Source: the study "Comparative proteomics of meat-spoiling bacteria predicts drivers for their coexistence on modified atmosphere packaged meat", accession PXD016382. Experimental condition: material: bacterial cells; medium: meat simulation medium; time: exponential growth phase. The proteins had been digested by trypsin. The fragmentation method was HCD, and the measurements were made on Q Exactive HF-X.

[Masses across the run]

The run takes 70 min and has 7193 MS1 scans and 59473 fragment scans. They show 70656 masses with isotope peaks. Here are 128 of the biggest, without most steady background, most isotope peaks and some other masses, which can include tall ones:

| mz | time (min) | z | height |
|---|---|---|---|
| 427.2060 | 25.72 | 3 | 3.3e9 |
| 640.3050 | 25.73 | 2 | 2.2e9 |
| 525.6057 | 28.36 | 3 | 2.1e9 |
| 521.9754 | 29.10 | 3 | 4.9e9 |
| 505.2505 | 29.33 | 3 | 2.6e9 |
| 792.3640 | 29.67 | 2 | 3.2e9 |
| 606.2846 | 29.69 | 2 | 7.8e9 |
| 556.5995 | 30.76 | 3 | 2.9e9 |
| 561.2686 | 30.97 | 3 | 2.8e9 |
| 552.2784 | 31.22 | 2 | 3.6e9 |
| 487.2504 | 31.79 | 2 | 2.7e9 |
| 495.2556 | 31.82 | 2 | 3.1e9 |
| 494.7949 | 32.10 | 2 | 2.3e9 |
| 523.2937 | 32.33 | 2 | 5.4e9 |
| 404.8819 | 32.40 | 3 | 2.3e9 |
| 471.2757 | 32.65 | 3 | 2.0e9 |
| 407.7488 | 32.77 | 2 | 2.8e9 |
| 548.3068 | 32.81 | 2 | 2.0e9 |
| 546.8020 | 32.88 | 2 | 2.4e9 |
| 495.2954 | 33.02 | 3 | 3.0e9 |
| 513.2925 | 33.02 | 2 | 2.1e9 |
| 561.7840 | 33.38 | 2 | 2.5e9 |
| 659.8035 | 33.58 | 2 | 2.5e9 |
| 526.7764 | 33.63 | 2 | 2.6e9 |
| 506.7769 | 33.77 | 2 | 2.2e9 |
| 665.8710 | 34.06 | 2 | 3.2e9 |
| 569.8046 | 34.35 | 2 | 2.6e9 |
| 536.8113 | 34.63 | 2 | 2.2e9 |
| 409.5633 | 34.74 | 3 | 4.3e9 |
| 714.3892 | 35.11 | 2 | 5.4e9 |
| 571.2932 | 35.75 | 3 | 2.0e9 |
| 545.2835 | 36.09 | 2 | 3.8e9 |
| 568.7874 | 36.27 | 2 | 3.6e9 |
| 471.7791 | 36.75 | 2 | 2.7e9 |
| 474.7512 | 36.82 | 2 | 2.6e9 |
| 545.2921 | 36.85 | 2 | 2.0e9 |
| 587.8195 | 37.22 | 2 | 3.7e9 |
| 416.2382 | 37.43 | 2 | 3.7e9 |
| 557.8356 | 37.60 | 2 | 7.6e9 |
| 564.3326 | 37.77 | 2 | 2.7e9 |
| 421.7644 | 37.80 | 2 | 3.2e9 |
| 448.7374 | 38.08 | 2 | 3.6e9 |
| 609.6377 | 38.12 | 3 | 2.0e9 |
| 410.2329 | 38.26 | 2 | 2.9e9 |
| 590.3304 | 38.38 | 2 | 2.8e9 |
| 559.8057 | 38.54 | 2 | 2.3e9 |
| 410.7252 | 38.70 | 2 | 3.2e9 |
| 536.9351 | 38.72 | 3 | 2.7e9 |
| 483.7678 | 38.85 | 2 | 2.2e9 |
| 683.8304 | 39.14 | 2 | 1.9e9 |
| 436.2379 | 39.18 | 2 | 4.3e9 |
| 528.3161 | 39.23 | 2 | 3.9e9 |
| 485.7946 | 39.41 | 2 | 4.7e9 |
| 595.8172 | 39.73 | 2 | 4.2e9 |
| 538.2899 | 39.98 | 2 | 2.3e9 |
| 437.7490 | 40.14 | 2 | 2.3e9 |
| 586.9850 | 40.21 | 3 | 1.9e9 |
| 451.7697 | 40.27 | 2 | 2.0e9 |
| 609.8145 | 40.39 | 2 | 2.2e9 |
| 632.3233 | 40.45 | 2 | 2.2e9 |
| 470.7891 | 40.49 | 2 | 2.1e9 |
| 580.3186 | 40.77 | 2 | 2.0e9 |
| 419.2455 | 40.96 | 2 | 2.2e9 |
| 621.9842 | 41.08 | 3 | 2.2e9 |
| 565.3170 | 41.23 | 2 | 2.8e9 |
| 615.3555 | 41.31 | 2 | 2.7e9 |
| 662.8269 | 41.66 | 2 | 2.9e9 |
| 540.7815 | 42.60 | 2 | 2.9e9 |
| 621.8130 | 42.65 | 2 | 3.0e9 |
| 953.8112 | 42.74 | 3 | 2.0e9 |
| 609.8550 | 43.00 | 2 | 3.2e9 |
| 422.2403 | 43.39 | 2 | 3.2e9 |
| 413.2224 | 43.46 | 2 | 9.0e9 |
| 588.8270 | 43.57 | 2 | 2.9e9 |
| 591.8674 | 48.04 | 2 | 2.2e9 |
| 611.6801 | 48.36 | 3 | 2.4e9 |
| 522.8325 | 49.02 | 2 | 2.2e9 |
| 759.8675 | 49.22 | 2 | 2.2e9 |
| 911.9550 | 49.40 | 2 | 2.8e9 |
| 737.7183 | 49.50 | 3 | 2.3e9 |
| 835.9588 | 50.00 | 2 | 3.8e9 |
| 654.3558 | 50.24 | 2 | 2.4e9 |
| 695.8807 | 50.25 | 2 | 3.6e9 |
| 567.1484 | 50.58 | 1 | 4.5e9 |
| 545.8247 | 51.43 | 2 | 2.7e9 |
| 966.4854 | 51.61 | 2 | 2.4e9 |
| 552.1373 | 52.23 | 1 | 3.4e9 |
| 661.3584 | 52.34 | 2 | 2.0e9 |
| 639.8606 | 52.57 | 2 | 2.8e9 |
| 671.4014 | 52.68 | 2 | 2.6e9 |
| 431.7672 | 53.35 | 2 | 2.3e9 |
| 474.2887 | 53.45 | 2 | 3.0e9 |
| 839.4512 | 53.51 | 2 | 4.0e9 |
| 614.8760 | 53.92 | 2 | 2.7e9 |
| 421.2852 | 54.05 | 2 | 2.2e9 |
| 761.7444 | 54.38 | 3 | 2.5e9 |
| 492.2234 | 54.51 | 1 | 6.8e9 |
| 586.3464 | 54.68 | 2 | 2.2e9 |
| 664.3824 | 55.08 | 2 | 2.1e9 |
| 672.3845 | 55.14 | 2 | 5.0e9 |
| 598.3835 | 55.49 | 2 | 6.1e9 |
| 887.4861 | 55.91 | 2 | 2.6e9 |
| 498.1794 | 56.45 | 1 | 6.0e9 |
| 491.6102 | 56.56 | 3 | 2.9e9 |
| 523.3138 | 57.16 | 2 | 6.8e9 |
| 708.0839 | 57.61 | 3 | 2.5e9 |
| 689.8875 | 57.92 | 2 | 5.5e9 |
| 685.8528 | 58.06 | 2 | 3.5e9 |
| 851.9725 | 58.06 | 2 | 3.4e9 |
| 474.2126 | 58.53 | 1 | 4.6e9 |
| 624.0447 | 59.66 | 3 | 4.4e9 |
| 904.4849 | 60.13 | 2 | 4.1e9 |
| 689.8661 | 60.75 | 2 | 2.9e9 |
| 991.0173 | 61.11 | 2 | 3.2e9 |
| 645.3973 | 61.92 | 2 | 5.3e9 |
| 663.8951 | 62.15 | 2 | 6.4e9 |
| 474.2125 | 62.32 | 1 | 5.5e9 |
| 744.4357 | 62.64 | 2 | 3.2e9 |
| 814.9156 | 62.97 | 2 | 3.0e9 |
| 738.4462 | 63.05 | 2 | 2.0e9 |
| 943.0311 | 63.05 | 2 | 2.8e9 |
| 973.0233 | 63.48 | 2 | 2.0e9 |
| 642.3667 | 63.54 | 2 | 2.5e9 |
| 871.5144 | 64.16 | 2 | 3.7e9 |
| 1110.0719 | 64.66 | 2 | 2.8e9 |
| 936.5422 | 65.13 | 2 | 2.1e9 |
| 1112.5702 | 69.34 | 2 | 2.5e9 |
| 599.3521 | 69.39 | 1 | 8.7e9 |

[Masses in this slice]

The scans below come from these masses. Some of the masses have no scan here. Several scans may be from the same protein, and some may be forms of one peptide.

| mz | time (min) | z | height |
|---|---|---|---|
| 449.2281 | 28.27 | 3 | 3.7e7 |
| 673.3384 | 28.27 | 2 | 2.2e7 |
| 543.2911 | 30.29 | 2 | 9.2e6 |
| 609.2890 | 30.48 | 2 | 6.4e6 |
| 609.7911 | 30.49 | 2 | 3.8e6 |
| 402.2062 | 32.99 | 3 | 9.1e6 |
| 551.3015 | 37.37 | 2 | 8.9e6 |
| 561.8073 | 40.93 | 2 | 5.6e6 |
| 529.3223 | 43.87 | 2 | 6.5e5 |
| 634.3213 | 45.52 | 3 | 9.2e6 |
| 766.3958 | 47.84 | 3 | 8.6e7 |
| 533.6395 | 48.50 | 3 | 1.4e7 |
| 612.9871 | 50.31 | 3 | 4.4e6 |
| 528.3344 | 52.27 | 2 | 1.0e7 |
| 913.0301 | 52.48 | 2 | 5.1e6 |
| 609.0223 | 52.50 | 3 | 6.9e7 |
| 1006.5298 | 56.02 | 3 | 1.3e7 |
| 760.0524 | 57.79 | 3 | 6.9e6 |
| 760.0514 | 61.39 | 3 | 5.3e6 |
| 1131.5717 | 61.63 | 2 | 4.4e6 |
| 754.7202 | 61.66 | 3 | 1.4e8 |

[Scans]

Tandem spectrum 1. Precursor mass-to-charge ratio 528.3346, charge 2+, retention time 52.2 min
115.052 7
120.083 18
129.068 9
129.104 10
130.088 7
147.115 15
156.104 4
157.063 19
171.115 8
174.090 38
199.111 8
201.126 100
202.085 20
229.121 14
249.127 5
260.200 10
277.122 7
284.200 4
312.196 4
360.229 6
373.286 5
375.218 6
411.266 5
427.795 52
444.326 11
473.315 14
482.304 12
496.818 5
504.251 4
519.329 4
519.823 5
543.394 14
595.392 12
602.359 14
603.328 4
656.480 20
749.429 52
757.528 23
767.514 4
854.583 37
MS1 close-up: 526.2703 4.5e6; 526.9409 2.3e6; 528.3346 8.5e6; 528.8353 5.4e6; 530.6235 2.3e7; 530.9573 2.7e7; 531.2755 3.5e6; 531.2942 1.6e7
Labelled peaks: 147.115: y1+, 260.200: y2+, 373.286: y3+, 444.326: y4+, 543.394: y5+, 656.480: y6+, 757.528: y7+, 854.583: y8+, 427.795: y8++, 202.085: b2+, 129.104: y1-H2O+, 130.088: y1-NH3+, 174.090: a2+, 519.329: precursor-H2O++, 519.823: precursor-NH3++, 171.115: internal VA, 199.111: internal PT, 284.200: internal LVA, 312.196: internal PTL, 411.266: internal PTLV, 482.304: internal PTLVA, 595.392: internal PTLVAI
Proposed peptide: NSPTLVAILK
Probability correct: 0.99

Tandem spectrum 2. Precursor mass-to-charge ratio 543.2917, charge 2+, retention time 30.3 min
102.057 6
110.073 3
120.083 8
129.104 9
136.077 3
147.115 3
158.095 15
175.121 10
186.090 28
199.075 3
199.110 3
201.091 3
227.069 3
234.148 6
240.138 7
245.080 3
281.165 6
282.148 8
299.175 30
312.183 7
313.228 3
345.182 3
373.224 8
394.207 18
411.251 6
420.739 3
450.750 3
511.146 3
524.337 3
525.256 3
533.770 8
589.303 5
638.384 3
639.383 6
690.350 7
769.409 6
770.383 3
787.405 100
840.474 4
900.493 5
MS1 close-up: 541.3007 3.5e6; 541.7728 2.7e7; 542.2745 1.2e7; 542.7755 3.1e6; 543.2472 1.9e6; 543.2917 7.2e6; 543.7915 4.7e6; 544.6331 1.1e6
Labelled peaks: 175.121: y1+, 373.224: y3+, 589.303: y5+, 690.350: y6+, 787.405: y7+, 394.207: y7++, 900.493: y8+, 450.750: y8++, 186.090: b2+, 299.175: b3+, 770.383: y7-NH3+, 281.165: b3-H2O+, 282.148: b3-NH3+, 158.095: a2+, 199.110: internal PT, 102.057: imm. E
Proposed peptide: NALPTSEPTR
Probability correct: 0.99

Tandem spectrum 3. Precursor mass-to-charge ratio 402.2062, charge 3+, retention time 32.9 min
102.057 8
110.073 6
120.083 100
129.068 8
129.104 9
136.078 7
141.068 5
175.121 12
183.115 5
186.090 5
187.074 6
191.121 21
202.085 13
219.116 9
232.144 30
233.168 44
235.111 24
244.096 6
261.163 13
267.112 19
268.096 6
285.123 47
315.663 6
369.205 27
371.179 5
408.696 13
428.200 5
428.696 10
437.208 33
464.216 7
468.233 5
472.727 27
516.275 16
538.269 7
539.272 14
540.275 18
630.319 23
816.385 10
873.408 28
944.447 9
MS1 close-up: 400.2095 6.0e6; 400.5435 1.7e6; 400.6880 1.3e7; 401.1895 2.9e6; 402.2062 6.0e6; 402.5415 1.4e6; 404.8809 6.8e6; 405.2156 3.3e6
Labelled peaks: 175.121: y1+, 232.144: y2+, 369.205: y3+, 516.275: y4+, 630.319: y5+, 315.663: y5++, 816.385: y7+, 408.696: y7++, 873.408: y8+, 437.208: y8++, 944.447: y9+, 472.727: y9++, 261.163: b2+, 371.179: y6-H2O++, 428.200: y8-H2O++, 428.696: y8-NH3++, 464.216: y9-NH3++, 233.168: a2+, 129.068: internal AG, 186.090: internal AGG, 187.074: internal GE, 191.121: internal FA-CO, 219.116: internal FA, 244.096: internal EN, 102.057: imm. E, 110.073: imm. H, 120.083: imm. F
Proposed peptide: IFAGGENFHGR
Probability correct: 0.99

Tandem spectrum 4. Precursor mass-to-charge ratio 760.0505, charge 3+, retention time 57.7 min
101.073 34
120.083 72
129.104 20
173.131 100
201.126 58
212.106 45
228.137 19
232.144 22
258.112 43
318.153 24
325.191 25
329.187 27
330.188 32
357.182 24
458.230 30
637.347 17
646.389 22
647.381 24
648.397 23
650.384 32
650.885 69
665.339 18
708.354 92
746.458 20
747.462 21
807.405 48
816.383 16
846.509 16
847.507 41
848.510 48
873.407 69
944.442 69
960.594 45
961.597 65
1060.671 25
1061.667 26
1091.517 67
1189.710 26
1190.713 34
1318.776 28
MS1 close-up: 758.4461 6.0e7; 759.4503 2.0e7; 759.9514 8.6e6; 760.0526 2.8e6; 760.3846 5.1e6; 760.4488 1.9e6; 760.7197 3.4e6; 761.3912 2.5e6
Compared with scan 3, the neutral mass is about 1073.53 Da heavier. The peaks in common include that scan's y2+, y7+, y8+ and y9+.
Labelled peaks: 232.144: y2+, 816.383: y7+, 873.407: y8+, 944.442: y9+, 1091.517: y10+, 708.354: y13++, 807.405: y15++, 201.126: b2+, 665.339: b6+, 330.188: b3-H2O+, 173.131: a2+, 637.347: a6+, 212.106: internal PN, 228.137: internal NI, 318.153: internal M[Oxidation]GL, 325.191: internal PNI, 120.083: imm. F
Proposed peptide: LSFM[Oxidation]GLPTPNIFAGGENFHGR
Probability correct: 0.90

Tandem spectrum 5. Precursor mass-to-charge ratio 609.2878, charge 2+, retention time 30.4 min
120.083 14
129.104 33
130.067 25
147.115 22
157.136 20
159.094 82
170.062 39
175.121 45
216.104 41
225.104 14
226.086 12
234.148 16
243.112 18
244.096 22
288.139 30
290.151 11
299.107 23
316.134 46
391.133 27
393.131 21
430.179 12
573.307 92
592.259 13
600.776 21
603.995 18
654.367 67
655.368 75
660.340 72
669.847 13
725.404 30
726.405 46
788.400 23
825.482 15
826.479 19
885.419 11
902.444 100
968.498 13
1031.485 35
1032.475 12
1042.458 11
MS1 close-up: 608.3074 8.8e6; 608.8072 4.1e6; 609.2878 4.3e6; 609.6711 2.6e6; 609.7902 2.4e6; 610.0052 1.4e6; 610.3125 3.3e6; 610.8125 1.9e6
Labelled peaks: 175.121: y1+, 290.151: y2+, 573.307: y5+, 660.340: y6+, 788.400: y7+, 902.444: y8+, 1031.485: y9+, 316.134: b2+, 430.179: b3+, 885.419: y8-NH3+, 288.139: a2+, 600.776: precursor-NH3++, 226.086: internal EN-H2O, 243.112: internal NQ, 244.096: internal EN, 159.094: imm. W
Proposed peptide: WENQSPSVDR
Probability correct: 0.99

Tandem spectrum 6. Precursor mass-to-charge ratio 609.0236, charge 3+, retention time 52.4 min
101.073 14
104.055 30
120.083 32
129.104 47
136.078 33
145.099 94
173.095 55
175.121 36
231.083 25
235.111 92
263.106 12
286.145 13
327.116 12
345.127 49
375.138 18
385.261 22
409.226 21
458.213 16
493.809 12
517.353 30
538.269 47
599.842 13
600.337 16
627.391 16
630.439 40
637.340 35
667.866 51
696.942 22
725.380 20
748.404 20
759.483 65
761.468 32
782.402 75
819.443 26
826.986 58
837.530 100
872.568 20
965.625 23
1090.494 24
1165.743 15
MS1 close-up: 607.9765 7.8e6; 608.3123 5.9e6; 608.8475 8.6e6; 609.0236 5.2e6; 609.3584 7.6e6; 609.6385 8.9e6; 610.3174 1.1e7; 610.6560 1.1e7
Labelled peaks: 175.121: y1+, 385.261: y3+, 627.391: y5+, 837.530: y7+, 965.625: y8+, 1165.743: y10+, 696.942: y12++, 761.468: y13++, 826.986: y14++, 173.095: b2+, 599.842: b11++, 145.099: a2+, 375.138: internal MEN, 104.055: imm. M
Proposed peptide: TAMENLSIKPIIEPIR
Probability correct: 0.99

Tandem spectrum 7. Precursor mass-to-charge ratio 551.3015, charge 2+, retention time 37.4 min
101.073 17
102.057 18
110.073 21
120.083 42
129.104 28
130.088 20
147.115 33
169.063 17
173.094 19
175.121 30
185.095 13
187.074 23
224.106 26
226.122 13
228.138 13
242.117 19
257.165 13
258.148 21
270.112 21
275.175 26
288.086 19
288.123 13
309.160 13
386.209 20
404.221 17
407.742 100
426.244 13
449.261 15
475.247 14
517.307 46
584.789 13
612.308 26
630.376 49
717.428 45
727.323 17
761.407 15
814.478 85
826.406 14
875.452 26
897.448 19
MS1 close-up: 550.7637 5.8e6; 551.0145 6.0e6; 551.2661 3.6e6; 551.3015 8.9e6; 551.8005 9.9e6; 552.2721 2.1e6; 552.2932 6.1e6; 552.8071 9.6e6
Labelled peaks: 147.115: y1+, 275.175: y2+, 404.221: y3+, 517.307: y4+, 717.428: y6+, 814.478: y7+, 407.742: y7++, 187.074: b2+, 288.123: b3+, 129.104: y1-H2O+, 130.088: y1-NH3+, 257.165: y2-H2O+, 258.148: y2-NH3+, 386.209: y3-H2O+, 449.261: y8-H2O++, 169.063: b2-H2O+, 270.112: b3-H2O+, 102.057: a1+, 185.095: internal PS, 101.073: imm. Q
Proposed peptide: EGTPSILEQK
Probability correct: 0.99

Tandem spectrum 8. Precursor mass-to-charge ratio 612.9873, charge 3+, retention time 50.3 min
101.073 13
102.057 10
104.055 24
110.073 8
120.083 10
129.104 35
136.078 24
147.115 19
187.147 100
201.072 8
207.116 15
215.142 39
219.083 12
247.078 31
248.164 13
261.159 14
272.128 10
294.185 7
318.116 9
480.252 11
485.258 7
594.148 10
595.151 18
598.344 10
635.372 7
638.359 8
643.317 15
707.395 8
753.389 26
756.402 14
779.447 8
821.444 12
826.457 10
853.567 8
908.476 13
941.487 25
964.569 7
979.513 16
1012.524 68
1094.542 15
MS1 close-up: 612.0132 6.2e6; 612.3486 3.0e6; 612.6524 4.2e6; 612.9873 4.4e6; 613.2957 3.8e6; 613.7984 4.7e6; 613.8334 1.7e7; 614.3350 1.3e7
Labelled peaks: 147.115: y1+, 248.164: y2+, 638.359: y6+, 753.389: y7+, 485.258: b4+, 598.344: b5+, 826.457: b7+, 129.104: y1-H2O+, 207.116: a2+, 101.073: imm. Q, 102.057: imm. E, 110.073: imm. H, 136.078: imm. Y
Proposed peptide: AYLHLLDEQN[Deamidated]GGYLTK as its M+1 isotope
Probability correct: 0.90

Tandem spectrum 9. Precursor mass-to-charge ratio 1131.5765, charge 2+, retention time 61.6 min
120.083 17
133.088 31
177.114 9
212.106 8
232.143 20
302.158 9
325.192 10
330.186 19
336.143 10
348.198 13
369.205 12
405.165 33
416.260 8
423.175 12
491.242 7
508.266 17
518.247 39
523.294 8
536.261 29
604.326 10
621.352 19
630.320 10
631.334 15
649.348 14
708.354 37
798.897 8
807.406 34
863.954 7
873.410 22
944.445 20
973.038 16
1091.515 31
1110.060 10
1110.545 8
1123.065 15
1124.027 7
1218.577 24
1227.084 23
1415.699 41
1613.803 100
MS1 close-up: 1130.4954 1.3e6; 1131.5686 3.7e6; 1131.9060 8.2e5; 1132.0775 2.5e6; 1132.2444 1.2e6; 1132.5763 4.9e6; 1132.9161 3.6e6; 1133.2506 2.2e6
Relative to scan 4, this peptide measures about 15.99 Da lighter. The peaks in common include that scan's y2+, y8+, y9+, y10+, y13++ and y15++. Moved by the same mass: that scan's b6+ to 649.348.
Labelled peaks: 232.143: y2+, 369.205: y3+, 630.320: y5+, 873.410: y8+, 944.445: y9+, 1091.515: y10+, 1415.699: y13+, 708.354: y13++, 1613.803: y15+, 807.406: y15++, 863.954: y16++, 348.198: b3+, 536.261: b5+, 649.348: b6+, 798.897: y15-NH3++, 330.186: b3-H2O+, 518.247: b5-H2O+, 631.334: b6-H2O+, 508.266: a5+, 621.352: a6+, 1123.065: precursor-NH3++, 212.106: internal PN, 302.158: internal MGL, 325.192: internal PNI, 336.143: internal FMG, 423.175: internal SFMG, 523.294: internal PTPNI, 120.083: imm. F
Proposed peptide: LSFMGLPTPNIFAGGENFHGR
Probability correct: 0.99

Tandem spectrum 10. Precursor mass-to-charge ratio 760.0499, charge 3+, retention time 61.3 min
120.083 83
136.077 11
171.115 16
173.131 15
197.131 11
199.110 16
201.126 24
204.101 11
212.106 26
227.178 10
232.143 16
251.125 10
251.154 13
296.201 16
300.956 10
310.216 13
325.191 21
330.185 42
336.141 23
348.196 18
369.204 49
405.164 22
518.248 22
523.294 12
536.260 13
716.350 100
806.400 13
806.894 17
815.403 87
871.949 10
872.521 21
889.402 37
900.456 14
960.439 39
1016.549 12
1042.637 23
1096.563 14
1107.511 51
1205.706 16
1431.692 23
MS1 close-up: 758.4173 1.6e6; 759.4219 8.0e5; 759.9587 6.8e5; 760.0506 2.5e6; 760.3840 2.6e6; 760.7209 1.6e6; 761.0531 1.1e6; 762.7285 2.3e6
Labelled peaks: nothing assigned
Proposed peptide: unidentified

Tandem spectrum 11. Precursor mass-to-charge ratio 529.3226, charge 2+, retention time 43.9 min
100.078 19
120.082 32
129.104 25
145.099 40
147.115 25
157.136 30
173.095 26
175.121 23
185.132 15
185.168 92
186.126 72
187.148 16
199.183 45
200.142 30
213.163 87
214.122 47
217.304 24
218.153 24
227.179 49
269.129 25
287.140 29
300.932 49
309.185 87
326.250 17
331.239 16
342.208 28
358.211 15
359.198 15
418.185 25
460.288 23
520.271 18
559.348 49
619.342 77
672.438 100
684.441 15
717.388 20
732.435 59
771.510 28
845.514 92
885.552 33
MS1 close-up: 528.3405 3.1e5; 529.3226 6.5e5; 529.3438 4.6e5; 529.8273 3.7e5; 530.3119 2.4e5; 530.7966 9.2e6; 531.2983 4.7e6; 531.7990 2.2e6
Labelled peaks: 147.115: y1+, 218.153: y2+, 331.239: y3+, 460.288: y4+, 559.348: y5+, 672.438: y6+, 771.510: y7+, 885.552: y8+, 173.095: b2+, 287.140: b3+, 129.104: y1-H2O+, 200.142: y2-H2O+, 269.129: b3-H2O+, 145.099: a2+, 342.208: internal IVE
Proposed peptide: ATNVIVEIAK
Probability correct: 0.99

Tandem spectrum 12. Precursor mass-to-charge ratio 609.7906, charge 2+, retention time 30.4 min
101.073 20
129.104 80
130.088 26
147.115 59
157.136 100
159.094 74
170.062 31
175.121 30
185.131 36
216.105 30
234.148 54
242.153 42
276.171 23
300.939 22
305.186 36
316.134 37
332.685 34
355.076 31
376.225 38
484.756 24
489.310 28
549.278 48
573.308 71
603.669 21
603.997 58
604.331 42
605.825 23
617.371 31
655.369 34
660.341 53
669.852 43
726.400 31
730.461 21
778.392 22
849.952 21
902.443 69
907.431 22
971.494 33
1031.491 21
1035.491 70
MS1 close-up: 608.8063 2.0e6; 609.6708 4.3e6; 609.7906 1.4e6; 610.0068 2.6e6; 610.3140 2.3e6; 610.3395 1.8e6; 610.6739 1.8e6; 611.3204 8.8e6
Labelled peaks: 175.121: y1+, 573.308: y5+, 660.341: y6+, 902.443: y8+, 1031.491: y9+, 316.134: b2+, 101.073: imm. Q, 159.094: imm. W
Proposed peptide: WENQSPSVDR as its M+1 isotope
Probability correct: 0.99

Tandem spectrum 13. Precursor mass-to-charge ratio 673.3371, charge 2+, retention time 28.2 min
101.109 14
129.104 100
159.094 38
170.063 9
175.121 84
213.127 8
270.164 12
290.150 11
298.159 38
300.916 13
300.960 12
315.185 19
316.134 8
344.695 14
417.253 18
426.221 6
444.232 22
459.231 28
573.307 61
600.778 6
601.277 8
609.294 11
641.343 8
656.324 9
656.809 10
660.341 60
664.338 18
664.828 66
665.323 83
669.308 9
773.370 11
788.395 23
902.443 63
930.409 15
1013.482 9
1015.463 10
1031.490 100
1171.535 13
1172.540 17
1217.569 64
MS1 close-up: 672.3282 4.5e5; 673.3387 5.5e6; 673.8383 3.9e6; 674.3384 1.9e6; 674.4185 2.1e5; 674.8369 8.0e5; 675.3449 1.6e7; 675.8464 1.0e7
Compared with scan 5, the neutral mass is about 128.10 Da heavier. Shared peaks include that scan's y1+, y2+, y5+, y6+, y7+, y8+ and y9+. Moved by the same mass: that scan's b2+ to 444.232 (b3+ here).
Labelled peaks: 175.121: y1+, 290.150: y2+, 573.307: y5+, 660.341: y6+, 788.395: y7+, 902.443: y8+, 1031.490: y9+, 1217.569: y10+, 609.294: y10++, 315.185: b2+, 444.232: b3+, 773.370: b6+, 459.231: y4-NH3+, 1013.482: y9-H2O+, 600.778: y10-NH3++, 298.159: b2-NH3+, 426.221: b3-H2O+, 669.308: b5-NH3+, 101.109: a1+, 664.338: precursor-H2O++, 664.828: precursor-NH3++, 316.134: internal WE, 159.094: imm. W, 601.277: y10-NH3++ isotope
Proposed peptide: KWENQSPSVDR
Probability correct: 0.99

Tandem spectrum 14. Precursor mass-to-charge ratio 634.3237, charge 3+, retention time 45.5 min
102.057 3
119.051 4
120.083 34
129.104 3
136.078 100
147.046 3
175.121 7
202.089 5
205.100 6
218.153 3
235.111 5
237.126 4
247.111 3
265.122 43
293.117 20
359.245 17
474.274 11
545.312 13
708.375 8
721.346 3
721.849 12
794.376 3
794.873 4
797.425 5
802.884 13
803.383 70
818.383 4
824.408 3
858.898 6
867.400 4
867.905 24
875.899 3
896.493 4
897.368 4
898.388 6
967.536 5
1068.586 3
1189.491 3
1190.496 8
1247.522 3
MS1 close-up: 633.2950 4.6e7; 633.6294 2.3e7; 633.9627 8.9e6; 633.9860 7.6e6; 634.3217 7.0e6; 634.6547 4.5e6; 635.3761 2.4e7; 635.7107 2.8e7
Labelled peaks: nothing assigned
Proposed peptide: unidentified

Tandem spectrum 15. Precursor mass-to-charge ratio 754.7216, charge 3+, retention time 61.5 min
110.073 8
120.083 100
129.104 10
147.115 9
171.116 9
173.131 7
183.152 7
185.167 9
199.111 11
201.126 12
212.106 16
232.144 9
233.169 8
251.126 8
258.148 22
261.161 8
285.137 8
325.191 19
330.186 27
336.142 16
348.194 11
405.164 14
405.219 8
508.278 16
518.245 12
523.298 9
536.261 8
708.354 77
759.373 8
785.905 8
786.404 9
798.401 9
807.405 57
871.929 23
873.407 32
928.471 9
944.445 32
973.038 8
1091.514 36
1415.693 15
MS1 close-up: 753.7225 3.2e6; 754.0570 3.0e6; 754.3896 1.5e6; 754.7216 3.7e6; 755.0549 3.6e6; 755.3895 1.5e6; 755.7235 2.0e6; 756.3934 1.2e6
Same neutral mass as scan 9, in a different charge state and at about the same time. The peaks in common include that scan's b5+, y2+, y8+, y9+, y10+, y13+, y13++ and y15++.
Labelled peaks: 232.144: y2+, 873.407: y8+, 944.445: y9+, 1091.514: y10+, 1415.693: y13+, 708.354: y13++, 807.405: y15++, 201.126: b2+, 348.194: b3+, 536.261: b5+, 798.401: y15-H2O++, 330.186: b3-H2O+, 518.245: b5-H2O+, 173.131: a2+, 171.116: internal GL, 199.111: internal PT, 212.106: internal PN, 233.169: internal IF-CO, 261.161: internal IF, 285.137: internal FH, 325.191: internal PNI, 336.142: internal FMG, 523.298: internal PTPNI, 110.073: imm. H, 120.083: imm. F
Proposed peptide: LSFMGLPTPNIFAGGENFHGR
Probability correct: 0.90

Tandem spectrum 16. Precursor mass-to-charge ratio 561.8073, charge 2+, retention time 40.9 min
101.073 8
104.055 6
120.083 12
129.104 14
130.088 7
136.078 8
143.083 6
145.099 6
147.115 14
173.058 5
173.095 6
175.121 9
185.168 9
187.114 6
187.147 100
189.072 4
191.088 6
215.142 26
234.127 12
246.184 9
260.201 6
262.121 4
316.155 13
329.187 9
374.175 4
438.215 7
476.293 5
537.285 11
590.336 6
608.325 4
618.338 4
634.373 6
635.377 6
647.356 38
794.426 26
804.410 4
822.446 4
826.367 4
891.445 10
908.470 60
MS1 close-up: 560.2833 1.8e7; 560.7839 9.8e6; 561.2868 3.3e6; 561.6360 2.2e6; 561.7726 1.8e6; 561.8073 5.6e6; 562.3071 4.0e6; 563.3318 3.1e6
Labelled peaks: 175.121: y1+, 476.293: y4+, 590.336: y5+, 647.356: y6+, 794.426: y7+, 908.470: y8+, 215.142: b2+, 329.187: b3+, 891.445: y8-NH3+, 187.147: a2+, 234.127: internal NF-CO, 262.121: internal NF, 120.083: imm. F
Proposed peptide: TLNFGNSTIR
Probability correct: 0.99

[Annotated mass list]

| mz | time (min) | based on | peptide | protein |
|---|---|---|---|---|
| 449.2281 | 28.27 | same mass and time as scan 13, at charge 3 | KWENQSPSVDR | XRE family transcriptional regulator (A0A2R8A411) |
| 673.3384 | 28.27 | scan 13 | KWENQSPSVDR | XRE family transcriptional regulator (A0A2R8A411) |
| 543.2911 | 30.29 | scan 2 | NALPTSEPTR | Knr4/Smi1-like domain-containing protein (A0A7Z8CY14) |
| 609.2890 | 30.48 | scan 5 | WENQSPSVDR | XRE family transcriptional regulator (A0A2R8A411) |
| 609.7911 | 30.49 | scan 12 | WENQSPSVDR as its M+1 isotope | XRE family transcriptional regulator (A0A2R8A411) |
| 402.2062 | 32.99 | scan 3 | IFAGGENFHGR | pepT |
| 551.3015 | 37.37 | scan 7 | EGTPSILEQK | Knr4/Smi1-like domain-containing protein (A0A7Z8CY14) |
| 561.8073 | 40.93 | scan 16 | TLNFGNSTIR | XRE family transcriptional regulator (A0A2R8A411) |
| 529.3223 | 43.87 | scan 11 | ATNVIVEIAK | pepT |
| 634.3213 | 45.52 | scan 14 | unknown | - |
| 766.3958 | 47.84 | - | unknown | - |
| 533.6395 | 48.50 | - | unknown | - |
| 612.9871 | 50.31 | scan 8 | AYLHLLDEQN[Deamidated]GGYLTK as its M+1 isotope | Knr4/Smi1-like domain-containing protein (A0A7Z8CY14) |
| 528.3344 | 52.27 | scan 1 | NSPTLVAILK | Knr4/Smi1-like domain-containing protein (A0A7Z8CY14) |
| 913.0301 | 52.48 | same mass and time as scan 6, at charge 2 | TAMENLSIKPIIEPIR | pepT |
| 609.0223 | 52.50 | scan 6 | TAMENLSIKPIIEPIR | pepT |
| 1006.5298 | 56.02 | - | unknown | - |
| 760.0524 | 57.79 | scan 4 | LSFM[Oxidation]GLPTPNIFAGGENFHGR | pepT |
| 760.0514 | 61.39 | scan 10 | unknown | - |
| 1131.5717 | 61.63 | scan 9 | LSFMGLPTPNIFAGGENFHGR | pepT |
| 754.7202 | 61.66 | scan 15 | LSFMGLPTPNIFAGGENFHGR | pepT |

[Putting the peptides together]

- Scans 1, 2, 7 and 8: 4 peptides of Knr4/Smi1-like domain-containing protein (CKN69_08950, A0A7Z8CY14). These scans cover residues 33-58, 75-84 and 245-254 of its 259 residues.
- Scans 3, 4, 6, 9, 11 and 15: 4 peptides of Peptidase T (pepT, A0A2R8A0R2). These scans cover residues 340-355, 363-383 and 395-404 of its 408 residues.
- Scans 5, 12, 13 and 16: 3 peptides of XRE family transcriptional regulator (CKN69_05220, A0A2R8A411). These scans cover residues 24-44 of its 116 residues.